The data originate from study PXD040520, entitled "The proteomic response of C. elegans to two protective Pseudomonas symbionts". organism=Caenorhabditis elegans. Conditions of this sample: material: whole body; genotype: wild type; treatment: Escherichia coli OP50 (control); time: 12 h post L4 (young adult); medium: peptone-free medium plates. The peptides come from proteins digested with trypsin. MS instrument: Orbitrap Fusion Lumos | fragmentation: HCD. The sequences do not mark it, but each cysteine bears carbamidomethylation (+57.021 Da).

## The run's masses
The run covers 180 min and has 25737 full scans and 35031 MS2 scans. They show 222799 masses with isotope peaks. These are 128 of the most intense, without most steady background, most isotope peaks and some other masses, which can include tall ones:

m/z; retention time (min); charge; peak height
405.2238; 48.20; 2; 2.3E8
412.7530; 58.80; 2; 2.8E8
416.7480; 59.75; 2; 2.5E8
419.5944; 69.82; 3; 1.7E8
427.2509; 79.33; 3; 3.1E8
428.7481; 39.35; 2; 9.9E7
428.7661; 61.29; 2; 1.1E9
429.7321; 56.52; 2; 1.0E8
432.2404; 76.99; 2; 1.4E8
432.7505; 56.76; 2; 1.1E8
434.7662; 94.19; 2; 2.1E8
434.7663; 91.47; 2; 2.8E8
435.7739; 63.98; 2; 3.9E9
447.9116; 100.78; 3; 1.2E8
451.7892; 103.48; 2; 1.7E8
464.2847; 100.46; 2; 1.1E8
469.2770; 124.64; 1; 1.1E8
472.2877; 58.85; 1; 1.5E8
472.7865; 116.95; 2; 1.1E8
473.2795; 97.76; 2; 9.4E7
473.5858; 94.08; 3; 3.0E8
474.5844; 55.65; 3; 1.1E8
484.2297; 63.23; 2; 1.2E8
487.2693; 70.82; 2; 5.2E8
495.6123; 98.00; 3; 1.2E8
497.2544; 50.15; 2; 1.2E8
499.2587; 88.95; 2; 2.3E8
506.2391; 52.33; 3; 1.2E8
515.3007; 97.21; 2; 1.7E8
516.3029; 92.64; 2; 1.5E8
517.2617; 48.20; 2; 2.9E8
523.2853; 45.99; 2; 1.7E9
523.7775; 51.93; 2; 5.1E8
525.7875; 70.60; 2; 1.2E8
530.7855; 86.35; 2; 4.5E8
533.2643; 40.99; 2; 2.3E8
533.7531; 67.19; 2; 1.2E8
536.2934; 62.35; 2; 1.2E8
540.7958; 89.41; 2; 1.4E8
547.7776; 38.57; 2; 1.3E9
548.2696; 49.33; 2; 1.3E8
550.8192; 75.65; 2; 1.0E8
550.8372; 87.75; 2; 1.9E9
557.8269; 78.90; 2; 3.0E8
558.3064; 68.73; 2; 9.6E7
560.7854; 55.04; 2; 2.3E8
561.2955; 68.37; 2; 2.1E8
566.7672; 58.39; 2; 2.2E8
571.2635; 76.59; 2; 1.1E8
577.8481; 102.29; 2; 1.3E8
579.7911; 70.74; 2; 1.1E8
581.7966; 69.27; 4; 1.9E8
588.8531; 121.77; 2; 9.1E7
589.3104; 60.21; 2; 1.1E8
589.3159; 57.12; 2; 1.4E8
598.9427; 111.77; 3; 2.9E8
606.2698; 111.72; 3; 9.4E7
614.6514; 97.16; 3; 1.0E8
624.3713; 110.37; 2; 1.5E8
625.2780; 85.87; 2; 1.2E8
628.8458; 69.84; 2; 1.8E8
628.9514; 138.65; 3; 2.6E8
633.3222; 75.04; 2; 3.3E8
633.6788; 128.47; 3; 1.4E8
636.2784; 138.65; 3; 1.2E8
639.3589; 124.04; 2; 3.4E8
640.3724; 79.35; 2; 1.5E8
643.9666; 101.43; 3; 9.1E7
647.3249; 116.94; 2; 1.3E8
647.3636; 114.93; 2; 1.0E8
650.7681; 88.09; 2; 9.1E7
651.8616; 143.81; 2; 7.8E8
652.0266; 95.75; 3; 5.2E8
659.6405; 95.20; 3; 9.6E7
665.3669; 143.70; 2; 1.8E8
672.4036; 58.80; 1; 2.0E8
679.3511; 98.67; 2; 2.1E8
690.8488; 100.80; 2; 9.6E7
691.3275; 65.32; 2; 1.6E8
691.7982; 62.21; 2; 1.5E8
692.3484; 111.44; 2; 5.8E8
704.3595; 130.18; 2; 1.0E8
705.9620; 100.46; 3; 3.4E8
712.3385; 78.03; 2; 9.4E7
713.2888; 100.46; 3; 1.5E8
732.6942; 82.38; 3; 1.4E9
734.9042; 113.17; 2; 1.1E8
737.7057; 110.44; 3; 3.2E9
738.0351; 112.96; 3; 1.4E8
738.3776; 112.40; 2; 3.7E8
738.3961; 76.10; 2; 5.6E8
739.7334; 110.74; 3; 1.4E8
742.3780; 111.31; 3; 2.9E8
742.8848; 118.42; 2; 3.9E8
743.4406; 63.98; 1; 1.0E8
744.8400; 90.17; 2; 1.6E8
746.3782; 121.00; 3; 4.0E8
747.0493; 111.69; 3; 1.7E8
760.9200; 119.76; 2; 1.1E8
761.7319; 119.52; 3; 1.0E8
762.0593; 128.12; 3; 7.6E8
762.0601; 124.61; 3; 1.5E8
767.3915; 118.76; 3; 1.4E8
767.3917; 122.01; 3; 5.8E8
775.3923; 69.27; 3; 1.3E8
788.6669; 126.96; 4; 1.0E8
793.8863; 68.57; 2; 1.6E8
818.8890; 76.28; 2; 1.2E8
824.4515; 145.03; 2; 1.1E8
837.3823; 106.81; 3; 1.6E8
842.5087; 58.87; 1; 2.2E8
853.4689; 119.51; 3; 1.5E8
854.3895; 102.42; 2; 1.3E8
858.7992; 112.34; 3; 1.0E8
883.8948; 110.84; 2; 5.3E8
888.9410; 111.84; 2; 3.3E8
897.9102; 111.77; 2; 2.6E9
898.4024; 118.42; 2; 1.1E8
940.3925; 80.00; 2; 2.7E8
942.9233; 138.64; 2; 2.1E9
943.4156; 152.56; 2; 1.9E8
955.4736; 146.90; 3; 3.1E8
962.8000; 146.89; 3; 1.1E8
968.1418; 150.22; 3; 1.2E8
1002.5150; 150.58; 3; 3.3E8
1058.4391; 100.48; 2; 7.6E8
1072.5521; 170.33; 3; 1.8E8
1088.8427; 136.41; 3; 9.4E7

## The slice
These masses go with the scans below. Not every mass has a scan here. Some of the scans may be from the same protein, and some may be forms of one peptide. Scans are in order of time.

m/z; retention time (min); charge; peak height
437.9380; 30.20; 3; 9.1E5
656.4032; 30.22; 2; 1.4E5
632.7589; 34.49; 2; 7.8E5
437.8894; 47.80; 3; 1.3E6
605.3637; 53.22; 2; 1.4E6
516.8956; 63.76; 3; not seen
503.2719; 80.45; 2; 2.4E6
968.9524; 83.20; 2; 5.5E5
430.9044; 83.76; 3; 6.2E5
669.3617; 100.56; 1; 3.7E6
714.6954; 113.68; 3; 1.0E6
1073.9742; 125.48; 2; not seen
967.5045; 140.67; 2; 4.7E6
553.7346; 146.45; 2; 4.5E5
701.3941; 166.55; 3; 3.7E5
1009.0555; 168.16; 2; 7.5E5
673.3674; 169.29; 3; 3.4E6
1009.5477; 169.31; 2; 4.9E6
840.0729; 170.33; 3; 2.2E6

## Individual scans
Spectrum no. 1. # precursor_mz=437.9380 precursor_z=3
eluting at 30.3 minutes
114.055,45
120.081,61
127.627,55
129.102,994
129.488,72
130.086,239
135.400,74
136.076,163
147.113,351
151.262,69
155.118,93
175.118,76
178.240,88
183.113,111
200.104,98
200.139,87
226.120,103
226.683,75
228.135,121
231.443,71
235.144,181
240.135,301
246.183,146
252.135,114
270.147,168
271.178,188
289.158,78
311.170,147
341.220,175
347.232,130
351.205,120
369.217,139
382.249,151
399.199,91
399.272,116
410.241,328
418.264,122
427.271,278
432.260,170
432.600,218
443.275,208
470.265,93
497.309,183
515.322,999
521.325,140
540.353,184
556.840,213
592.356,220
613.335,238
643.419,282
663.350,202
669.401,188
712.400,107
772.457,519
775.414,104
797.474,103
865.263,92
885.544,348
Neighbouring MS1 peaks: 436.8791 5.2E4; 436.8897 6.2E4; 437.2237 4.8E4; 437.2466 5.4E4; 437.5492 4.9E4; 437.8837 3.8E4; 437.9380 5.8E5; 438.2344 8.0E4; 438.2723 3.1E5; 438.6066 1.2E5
Candidate: KAAGVLEKPATVK
Posterior probability: 99%
Runners-up: n/a
From: Small ribosomal subunit protein uS19 (rps-15, Q9XVP0)
Peak annotations: y5 (515.32); y1-H2O (129.10); y7 (772.46); y1 (147.11); y8 (885.54); b5-NH3 (410.24); y6 (643.42); b5 (427.27); y1-NH3 (130.09); y12^2 (592.36); y11^2 (556.84); y8^2 (443.28); b3 (271.18); b7 (669.40); b6 (540.35); y5-H2O (497.31); int. AGVL (341.22); parent-NH3^3 (432.26); int. PAT (270.15); b4-NH3 (311.17); y2 (246.18); y10^2 (521.33); int. PATV (369.22); y3 (347.23); y4 (418.26); int. AGV (228.14); a5 (399.27); int. PAT-H2O (252.14); b2-NH3 (183.11); b8 (797.47); int. AAG (200.10); b2 (200.14)

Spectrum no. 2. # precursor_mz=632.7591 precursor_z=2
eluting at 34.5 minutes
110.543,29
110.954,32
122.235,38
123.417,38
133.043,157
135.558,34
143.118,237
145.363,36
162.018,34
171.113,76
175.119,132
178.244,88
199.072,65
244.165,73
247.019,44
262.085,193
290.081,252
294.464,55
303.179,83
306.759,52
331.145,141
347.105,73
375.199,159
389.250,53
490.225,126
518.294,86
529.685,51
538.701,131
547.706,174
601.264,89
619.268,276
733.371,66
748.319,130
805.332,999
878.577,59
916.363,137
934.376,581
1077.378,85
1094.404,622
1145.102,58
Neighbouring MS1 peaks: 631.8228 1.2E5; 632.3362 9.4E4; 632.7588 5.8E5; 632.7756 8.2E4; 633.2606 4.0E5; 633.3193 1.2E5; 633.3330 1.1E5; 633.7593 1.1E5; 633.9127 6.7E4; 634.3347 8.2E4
Candidate: GICEGEEDAER
Posterior probability: 99%
Runners-up: n/a
From: Laminin subunit beta-1 (lam-1, O44565)
Peak annotations: y7 (805.33); y9 (1094.40); y8 (934.38); y5 (619.27); int. CE (290.08); a2 (143.12); int. CE-CO (262.09); y9^2 (547.71); y3 (375.20); imm. C(cam) (133.04); b3 (331.15); y8-H2O (916.36); y1 (175.12); y9-H2O^2 (538.70); y6 (748.32); y4 (490.23); y5-H2O (601.26); y9-NH3 (1077.38); b2 (171.11); int. CEG (347.11)

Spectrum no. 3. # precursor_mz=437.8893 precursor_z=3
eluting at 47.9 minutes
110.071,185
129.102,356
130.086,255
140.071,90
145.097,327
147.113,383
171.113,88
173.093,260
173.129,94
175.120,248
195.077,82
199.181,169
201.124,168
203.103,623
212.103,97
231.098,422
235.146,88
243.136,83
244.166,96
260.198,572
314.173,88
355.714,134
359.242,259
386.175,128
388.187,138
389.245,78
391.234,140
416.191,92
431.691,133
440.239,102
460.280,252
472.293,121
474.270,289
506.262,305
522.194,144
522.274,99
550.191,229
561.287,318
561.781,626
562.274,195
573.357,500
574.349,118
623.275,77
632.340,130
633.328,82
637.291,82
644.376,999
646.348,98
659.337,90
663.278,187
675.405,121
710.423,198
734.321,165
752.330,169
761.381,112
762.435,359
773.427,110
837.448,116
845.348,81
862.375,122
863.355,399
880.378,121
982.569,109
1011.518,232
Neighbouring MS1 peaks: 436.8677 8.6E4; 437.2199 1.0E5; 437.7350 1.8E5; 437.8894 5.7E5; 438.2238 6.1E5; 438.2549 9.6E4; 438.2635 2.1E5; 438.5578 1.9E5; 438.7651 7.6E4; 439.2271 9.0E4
Candidate: ATQDDAHLAELK
Posterior probability: 99%
Runners-up: n/a
From: Small ribosomal subunit protein uS19 (rps-15, Q9XVP0)
Peak annotations: y10-NH3^2 (561.78); y2 (260.20); y5 (573.36); y1 (147.11); y1-H2O (129.10); a2 (145.10); y10-H2O^2 (561.29); y9^2 (506.26); b2 (173.09); y1-NH3 (130.09); y4 (460.28); y9 (1011.52); y6 (710.42); imm. H (110.07); y7^2 (391.23); y6^2 (355.71); y8-NH3^2 (440.24); int. LAE (314.17); y3 (389.25)

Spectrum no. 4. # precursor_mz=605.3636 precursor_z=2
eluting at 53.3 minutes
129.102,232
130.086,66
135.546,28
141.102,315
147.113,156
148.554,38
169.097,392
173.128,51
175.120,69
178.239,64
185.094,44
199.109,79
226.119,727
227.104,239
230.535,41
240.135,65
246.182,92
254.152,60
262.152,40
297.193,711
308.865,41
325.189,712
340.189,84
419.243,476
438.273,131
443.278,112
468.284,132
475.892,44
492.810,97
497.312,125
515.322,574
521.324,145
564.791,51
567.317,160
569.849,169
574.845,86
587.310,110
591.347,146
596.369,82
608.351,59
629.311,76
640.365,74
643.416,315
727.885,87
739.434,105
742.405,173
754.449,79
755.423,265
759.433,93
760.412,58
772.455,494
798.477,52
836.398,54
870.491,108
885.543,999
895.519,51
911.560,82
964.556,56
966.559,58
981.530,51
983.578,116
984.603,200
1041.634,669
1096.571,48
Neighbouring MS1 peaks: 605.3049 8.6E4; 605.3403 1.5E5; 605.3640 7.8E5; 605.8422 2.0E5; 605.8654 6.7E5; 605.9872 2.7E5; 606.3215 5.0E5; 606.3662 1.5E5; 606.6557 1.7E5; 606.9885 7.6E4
Against scan 1, this peptide measures about 102.08 Da lighter. The peaks in common include scan 1's y1, y2, y5, y6, y7, y8, y8^2 and y10^2. Shifted by that mass: that scan's b3 to 169.10 (b2 here), b5 to 325.19 (b4 here), b6 to 438.27 (b5 here), b7 to 567.32 (b6 here).
Candidate: [Delta:H(2)C(2)]-AAGVLEKPATVK
Posterior probability: 75%
Runners-up: something else, probability 25%
From: Small ribosomal subunit protein uS19 (rps-15, Q9XVP0), if the peptide is right
Peak annotations: y8 (885.54); b3 (226.12); b4 (325.19); a4 (297.19); y10 (1041.63); y5 (515.32); y7 (772.46); b2 (169.10); y6 (643.42); a2 (141.10); y1-H2O (129.10); y9 (984.60); b6 (567.32); y1 (147.11); y10^2 (521.32); int. LEKP (468.28); b5 (438.27); y5-H2O (497.31); y8^2 (443.28); y9^2 (492.81); y2 (246.18); y7-H2O (754.45); y1-NH3 (130.09); b10 (964.56)

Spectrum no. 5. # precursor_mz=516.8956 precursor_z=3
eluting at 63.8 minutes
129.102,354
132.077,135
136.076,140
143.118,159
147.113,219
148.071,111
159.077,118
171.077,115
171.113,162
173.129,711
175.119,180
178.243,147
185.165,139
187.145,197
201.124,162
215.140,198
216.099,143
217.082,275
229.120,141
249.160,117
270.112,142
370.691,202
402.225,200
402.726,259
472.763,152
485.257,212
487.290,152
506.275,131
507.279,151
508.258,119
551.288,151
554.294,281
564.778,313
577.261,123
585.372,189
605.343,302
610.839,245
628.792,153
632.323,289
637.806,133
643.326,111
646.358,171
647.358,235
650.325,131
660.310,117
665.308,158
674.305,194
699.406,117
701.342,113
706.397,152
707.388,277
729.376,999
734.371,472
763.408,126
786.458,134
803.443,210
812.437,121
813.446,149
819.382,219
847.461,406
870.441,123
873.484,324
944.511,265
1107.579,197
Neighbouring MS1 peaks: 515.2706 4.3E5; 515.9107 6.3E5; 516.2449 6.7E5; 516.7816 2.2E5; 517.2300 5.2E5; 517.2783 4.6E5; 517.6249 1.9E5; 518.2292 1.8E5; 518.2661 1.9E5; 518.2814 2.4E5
Candidate: NCEQCKPFFYR
Posterior probability: 98%
Runners-up: n/a
From: Laminin subunit beta-1 (lam-1, O44565)
Peak annotations: y5 (729.38); y8-NH3^2 (564.78); y4 (632.32); y3 (485.26); y1 (175.12); imm. Y (136.08); y9^2 (637.81)

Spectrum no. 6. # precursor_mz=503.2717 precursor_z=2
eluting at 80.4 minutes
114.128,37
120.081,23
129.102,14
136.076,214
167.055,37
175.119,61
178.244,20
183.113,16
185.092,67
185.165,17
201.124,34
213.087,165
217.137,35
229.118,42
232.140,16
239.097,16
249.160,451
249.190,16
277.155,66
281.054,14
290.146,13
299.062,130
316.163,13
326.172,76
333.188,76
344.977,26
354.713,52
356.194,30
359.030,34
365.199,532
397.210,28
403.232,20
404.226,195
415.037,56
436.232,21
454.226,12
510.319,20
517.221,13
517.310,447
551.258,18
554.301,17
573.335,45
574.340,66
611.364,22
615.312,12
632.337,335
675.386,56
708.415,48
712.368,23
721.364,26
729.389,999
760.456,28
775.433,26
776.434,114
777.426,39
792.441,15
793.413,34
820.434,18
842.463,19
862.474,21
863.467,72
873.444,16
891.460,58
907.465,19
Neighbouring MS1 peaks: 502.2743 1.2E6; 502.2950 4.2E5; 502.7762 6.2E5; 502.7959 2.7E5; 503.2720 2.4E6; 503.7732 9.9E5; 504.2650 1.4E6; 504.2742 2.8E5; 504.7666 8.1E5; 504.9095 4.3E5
Candidate: YLPDLATGR
Posterior probability: 99%
Runners-up: n/a
From: Very long-chain specific acyl-CoA dehydrogenase, mitochondrial (acdh-12, Q19057)
Peak annotations: y7 (729.39); y7^2 (365.20); a2 (249.16); y5 (517.31); y6 (632.34); imm. Y (136.08); y4 (404.23); int. PD (213.09); y3 (333.19); int. LPD (326.17); int. PD-CO (185.09); b2 (277.16); y1 (175.12); int. DL (229.12); int. DL-CO (201.12); b3-H2O (356.19); int. PDLA (397.21); y7-NH3 (712.37); y2 (232.14); y3-NH3 (316.16); y6-NH3 (615.31)

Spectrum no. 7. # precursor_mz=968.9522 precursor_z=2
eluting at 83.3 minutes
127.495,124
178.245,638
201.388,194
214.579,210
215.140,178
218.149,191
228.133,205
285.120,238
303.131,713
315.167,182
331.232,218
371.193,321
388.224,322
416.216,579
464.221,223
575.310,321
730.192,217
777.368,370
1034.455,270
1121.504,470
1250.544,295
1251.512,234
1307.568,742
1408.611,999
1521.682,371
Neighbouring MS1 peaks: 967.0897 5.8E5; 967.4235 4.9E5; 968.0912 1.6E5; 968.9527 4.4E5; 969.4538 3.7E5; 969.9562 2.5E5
Candidate: TSNLLTGESEQSDEDLAK
Posterior probability: 99%
Runners-up: n/a
From: Cleft lip and palate transmembrane protein 1 homolog (CELE_R166.2, Q22003)
Peak annotations: y13 (1408.61); y12 (1307.57); b3 (303.13); b4 (416.22); y10 (1121.50); y14 (1521.68); y7 (777.37); y5 (575.31); y11 (1250.54); y9 (1034.46); b3-H2O (285.12); y3 (331.23); y2 (218.15); int. SNL (315.17); int. LT (215.14)

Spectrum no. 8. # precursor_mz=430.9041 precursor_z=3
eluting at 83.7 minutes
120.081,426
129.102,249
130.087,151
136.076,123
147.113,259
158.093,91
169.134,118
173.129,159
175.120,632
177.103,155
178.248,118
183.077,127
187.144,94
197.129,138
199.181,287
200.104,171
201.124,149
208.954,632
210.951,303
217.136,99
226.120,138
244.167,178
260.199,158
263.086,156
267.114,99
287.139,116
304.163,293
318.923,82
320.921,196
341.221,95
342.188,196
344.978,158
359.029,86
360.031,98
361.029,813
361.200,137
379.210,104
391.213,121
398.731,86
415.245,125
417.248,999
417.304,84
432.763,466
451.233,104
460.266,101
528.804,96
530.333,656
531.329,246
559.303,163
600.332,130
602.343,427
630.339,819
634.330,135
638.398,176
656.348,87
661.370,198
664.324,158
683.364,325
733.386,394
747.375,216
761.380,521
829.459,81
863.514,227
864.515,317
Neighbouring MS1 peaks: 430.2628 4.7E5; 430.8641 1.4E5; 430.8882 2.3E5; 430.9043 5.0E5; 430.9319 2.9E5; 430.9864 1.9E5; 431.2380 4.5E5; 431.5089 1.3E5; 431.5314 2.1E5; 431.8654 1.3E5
Candidate: SFRPAAMIIER
Posterior probability: 99%
Runners-up: n/a
From: Laminin subunit beta-1 (lam-1, O44565)
Peak annotations: y3 (417.25); b6 (630.34); y4 (530.33); y1 (175.12); b7 (761.38); y10^2 (602.34); imm. F (120.08); a7 (733.39); y2 (304.16); y5 (661.37); b5 (559.30); b3 (391.21); y2-NH3 (287.14); y9^2 (528.80); y1-NH3 (158.09)

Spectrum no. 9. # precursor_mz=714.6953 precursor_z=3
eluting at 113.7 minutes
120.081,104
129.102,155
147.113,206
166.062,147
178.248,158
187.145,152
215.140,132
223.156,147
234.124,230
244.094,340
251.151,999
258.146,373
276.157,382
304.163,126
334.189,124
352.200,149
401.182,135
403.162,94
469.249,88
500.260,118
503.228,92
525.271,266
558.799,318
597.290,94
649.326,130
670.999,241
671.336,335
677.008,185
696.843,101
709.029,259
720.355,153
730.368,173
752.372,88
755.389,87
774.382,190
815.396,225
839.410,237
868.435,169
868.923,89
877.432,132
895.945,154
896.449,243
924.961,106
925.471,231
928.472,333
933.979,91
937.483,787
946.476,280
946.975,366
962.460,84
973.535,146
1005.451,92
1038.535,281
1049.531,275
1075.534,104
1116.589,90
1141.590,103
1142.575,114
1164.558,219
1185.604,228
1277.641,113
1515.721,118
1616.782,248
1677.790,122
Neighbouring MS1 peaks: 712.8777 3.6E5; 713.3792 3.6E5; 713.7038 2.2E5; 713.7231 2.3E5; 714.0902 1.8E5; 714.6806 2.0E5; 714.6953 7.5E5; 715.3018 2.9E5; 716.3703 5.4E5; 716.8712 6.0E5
Candidate: LHTLGDDLLDYRPEIDEK
Posterior probability: 99%
Runners-up: n/a
From: Laminin subunit beta-1 (lam-1, O44565)
Peak annotations: b2 (251.15); y16-H2O^2 (937.48); y2 (276.16); y2-H2O (258.15); y16^2 isotope (946.98); y16^2 (946.48); y8 (1049.53); y8^2 (525.27); parent-NH3^3 (709.03); y15^2 isotope (896.45); y14^2 (839.41); b16-NH3^2 (925.47); y9 (1164.56); y1 (147.11); y17^3 (677.01); y6 (730.37); y1-H2O (129.10); y15^2 (895.95); b3 (352.20); a2 (223.16); b3-H2O (334.19); y14 (1677.79); y10 (1277.64); b16-H2O^2 (924.96); b10-H2O (1075.53); b16^2 (933.98); b7 (752.37); b13^2 (755.39)

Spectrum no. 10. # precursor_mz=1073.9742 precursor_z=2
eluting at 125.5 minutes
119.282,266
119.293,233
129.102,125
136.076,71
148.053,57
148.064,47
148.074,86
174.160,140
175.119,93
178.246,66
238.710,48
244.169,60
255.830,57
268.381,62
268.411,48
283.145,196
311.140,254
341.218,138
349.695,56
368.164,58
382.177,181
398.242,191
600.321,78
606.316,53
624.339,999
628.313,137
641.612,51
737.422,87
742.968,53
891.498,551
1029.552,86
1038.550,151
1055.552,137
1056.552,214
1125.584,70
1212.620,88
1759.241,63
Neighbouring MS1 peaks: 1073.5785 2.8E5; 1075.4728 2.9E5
Candidate: YFAYDCDSSFPGIPEGPPK
Posterior probability: 99%
Runners-up: n/a
From: Laminin subunit beta-1 (lam-1, O44565)
Peak annotations: y6 (624.34); y9 (891.50); b2 (311.14); a2 (283.15); y4 (398.24); b3 (382.18); y10 (1038.55); y3 (341.22); y1-H2O (129.10); y12 (1212.62); y7 (737.42); imm. Y (136.08); y11 (1125.58); y2 (244.17); y6-H2O (606.32)

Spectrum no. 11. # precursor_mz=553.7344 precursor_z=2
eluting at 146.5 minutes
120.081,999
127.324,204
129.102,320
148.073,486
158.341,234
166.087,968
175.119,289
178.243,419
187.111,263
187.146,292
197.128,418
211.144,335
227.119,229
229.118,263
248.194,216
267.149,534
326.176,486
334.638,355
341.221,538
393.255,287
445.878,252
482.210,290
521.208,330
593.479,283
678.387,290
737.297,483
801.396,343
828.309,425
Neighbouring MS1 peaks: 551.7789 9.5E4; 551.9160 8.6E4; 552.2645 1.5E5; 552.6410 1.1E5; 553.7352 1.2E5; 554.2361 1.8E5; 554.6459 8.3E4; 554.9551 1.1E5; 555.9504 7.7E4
Candidate: FFGSDNCIF
Posterior probability: 90%
Runners-up: n/a
From: NADH-ubiquinone oxidoreductase chain 4L (ndfl-4, P24886)
Peak annotations: imm. F (120.08); y1 (166.09); a2 (267.15); y6-H2O (737.30); b7 (828.31)

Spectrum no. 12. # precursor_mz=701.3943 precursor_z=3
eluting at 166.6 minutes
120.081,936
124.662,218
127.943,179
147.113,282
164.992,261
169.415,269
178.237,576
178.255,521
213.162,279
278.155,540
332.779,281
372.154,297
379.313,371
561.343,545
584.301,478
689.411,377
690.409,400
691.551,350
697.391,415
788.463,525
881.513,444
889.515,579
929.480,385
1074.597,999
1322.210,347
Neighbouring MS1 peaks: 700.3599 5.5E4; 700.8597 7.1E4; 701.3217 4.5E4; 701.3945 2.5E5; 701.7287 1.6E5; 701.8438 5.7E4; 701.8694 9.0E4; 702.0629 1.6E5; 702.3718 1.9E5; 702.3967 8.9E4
Candidate: VLDQQIALFGQTVQGLLMK
Posterior probability: 99%
Runners-up: n/a
From: Very long-chain specific acyl-CoA dehydrogenase, mitochondrial (acdh-12, Q19057)
Peak annotations: y10 (1074.60); imm. F (120.08); y8 (889.52); y5 (561.34); y2 (278.16); y7 (788.46); b5 (584.30); b8 (881.51); b6 (697.39); y6 (689.41); int. DQQ (372.15); y1 (147.11); b2 (213.16)

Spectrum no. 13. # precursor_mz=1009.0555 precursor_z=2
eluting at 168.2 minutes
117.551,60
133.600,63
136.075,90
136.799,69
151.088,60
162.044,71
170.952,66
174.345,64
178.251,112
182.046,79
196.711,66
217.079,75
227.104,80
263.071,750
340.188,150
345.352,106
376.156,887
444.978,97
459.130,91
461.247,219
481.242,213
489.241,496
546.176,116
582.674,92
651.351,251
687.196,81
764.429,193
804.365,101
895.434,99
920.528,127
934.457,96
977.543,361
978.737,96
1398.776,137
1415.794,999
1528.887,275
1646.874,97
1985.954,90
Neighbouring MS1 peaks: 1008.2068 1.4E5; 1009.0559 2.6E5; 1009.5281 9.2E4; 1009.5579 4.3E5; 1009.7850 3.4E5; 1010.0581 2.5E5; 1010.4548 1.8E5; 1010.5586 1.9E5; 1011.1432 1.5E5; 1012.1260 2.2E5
Candidate: DM[Oxidation]IILPELVGGVIGIYNGK
Posterior probability: 99%
Runners-up: n/a
From: Small ribosomal subunit protein uS19 (rps-15, Q9XVP0)
Peak annotations: y14 (1415.79); b3 (376.16); b2 (263.07); b4 (489.24); y10 (977.54); y15 (1528.89); y6 (651.35); a4 (461.25); y4 (481.24); y7 (764.43); int. LPE (340.19); y14-NH3 (1398.78); y9 (920.53); imm. Y (136.08); int. PE (227.10)

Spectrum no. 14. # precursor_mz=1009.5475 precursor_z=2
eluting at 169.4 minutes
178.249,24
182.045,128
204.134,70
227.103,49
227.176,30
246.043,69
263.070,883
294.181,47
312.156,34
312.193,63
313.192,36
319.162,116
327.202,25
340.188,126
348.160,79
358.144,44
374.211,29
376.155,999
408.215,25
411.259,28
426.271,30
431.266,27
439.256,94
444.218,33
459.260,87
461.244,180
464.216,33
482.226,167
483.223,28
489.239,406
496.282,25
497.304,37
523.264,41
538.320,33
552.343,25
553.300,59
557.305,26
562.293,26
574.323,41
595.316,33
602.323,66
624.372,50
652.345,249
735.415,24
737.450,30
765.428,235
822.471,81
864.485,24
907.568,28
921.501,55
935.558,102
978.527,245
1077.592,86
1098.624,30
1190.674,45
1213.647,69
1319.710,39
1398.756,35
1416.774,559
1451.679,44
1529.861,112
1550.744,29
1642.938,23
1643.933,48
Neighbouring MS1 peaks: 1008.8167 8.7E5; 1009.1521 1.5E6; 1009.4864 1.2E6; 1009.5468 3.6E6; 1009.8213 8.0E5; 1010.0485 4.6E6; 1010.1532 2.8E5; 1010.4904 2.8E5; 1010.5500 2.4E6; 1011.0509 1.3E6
Relative to scan 13, this peptide measures about 0.98 Da heavier. The peaks in common include scan 13's b2, b3 and b4. Moved by the same mass: scan 13's y4 to 482.23, y9 to 921.50, y10 to 978.53, y14 to 1416.77, y15 to 1529.86.
Candidate: DM[Oxidation]IILPELVGGVIGIYN[Deamidated]GK
Posterior probability: 99%
Runners-up: n/a
From: Small ribosomal subunit protein uS19 (rps-15, Q9XVP0)
Peak annotations: b3 (376.16); b2 (263.07); y14 (1416.77); b4 (489.24); y10 (978.53); a4 (461.24); y4 (482.23); int. LPE (340.19); y3 (319.16); y15 (1529.86); int. PELV (439.26); y11 (1077.59); a3 (348.16); y2 (204.13); b5 (602.32); int. PELVGG (553.30); y9 (921.50); int. PE (227.10); y12 (1190.67); b3-H2O (358.14); y13 (1319.71); y14-H2O (1398.76); b3-CH4SO (312.16); y5 (595.32); y4-H2O (464.22); b5-CH4SO (538.32); int. II (227.18); int. M[Oxidation]II (374.21); int. LVGG (327.20); y8 (864.49); y16 (1642.94)

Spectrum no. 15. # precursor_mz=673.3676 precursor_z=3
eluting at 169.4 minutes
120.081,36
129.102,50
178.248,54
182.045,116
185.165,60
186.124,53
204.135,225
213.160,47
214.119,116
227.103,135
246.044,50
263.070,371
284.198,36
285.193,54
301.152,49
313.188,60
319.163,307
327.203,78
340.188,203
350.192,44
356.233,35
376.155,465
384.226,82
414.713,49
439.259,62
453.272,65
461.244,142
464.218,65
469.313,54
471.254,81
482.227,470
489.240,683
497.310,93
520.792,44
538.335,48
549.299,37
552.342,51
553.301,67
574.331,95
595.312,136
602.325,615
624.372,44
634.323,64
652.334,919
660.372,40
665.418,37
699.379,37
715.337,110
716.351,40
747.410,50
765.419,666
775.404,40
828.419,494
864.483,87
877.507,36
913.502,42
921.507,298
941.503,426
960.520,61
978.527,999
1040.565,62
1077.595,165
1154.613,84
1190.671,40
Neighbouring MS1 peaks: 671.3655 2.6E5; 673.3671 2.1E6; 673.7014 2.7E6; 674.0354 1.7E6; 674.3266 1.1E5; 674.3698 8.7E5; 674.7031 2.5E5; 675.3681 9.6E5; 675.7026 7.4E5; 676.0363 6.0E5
Same neutral mass as scan 14, at another charge and at about the same time. The peaks in common include that scan's y3, y4, y5, y8, y9, y10, y11 and y12.
Candidate: DM[Oxidation]IILPELVGGVIGIYN[Deamidated]GK
Posterior probability: 99%
Runners-up: n/a
From: Small ribosomal subunit protein uS19 (rps-15, Q9XVP0)
Peak annotations: y10 (978.53); y6 (652.33); b4 (489.24); y7 (765.42); b5 (602.33); b7 (828.42); y4 (482.23); b3 (376.16); b8 (941.50); b2 (263.07); y3 (319.16); y9 (921.51); y2 (204.14); int. LPE (340.19); y11 (1077.60); a4 (461.24); y5 (595.31); int. PE (227.10); int. VGG (214.12); a5 (574.33); y8 (864.48); b11 (1154.61); int. LVGG (327.20); int. PELVGG (553.30); y4-H2O (464.22); int. ILPE (453.27); int. PELV (439.26); b9 (1040.57); int. VGGV (313.19); int. LV-CO (185.17); y2-H2O (186.12); y1-H2O (129.10); y3-H2O (301.15); int. LV (213.16); y13^2 (660.37); y12 (1190.67); b6 (699.38); int. IGI (284.20); b8-CH4SO (877.51)

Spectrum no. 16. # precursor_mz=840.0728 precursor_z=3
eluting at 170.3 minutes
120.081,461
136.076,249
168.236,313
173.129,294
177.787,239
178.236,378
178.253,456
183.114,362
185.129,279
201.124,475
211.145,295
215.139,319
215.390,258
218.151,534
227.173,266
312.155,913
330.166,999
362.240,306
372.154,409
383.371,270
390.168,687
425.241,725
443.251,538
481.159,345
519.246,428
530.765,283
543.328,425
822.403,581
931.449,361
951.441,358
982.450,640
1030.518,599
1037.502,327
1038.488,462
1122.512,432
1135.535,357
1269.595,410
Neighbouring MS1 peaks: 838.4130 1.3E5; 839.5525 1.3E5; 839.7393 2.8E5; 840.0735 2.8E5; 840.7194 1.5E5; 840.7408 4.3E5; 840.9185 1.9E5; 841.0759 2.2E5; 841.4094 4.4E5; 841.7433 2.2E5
Candidate: not identified

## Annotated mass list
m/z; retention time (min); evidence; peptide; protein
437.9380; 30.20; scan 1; KAAGVLEKPATVK; rps-15
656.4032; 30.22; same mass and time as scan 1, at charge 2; KAAGVLEKPATVK; rps-15
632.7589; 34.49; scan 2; GICEGEEDAER; lam-1
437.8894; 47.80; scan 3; ATQDDAHLAELK; rps-15
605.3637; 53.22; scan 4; [Delta:H(2)C(2)]-AAGVLEKPATVK (uncertain); rps-15, if the peptide is right
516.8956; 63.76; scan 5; NCEQCKPFFYR; lam-1
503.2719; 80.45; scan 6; YLPDLATGR; acdh-12
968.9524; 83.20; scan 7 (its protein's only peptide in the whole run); TSNLLTGESEQSDEDLAK; Cleft lip and palate transmembrane protein 1 homolog (Q22003) (rests on one peptide)
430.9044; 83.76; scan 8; SFRPAAMIIER; lam-1
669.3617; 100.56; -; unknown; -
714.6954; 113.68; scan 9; LHTLGDDLLDYRPEIDEK; lam-1
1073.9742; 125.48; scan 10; YFAYDCDSSFPGIPEGPPK; lam-1
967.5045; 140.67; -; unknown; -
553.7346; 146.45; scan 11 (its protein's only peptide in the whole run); FFGSDNCIF; ndfl-4 (rests on one peptide)
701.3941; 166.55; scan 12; VLDQQIALFGQTVQGLLMK; acdh-12
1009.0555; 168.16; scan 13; DM[Oxidation]IILPELVGGVIGIYNGK; rps-15
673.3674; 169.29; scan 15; DM[Oxidation]IILPELVGGVIGIYN[Deamidated]GK; rps-15
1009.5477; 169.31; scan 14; DM[Oxidation]IILPELVGGVIGIYN[Deamidated]GK; rps-15
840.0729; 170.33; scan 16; unknown; -

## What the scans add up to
- Scans 1, 3, 13, 14 and 15: 3 peptides of Small ribosomal subunit protein uS19 (rps-15, Q9XVP0). These scans cover residues 2-13, 71-83 and 88-106 of its 151 residues. Scan 4 may belong here too.
- Scans 2, 5, 8, 9 and 10: 5 peptides of Laminin subunit beta-1 (lam-1, O44565). These scans cover residues 146-156, 169-187, 244-261, 382-392 and 418-428 of its 1790 residues.
- Scans 6 and 12: 2 peptides of Very long-chain specific acyl-CoA dehydrogenase, mitochondrial (acdh-12, Q19057). These scans cover residues 170-178 and 493-511 of its 613 residues.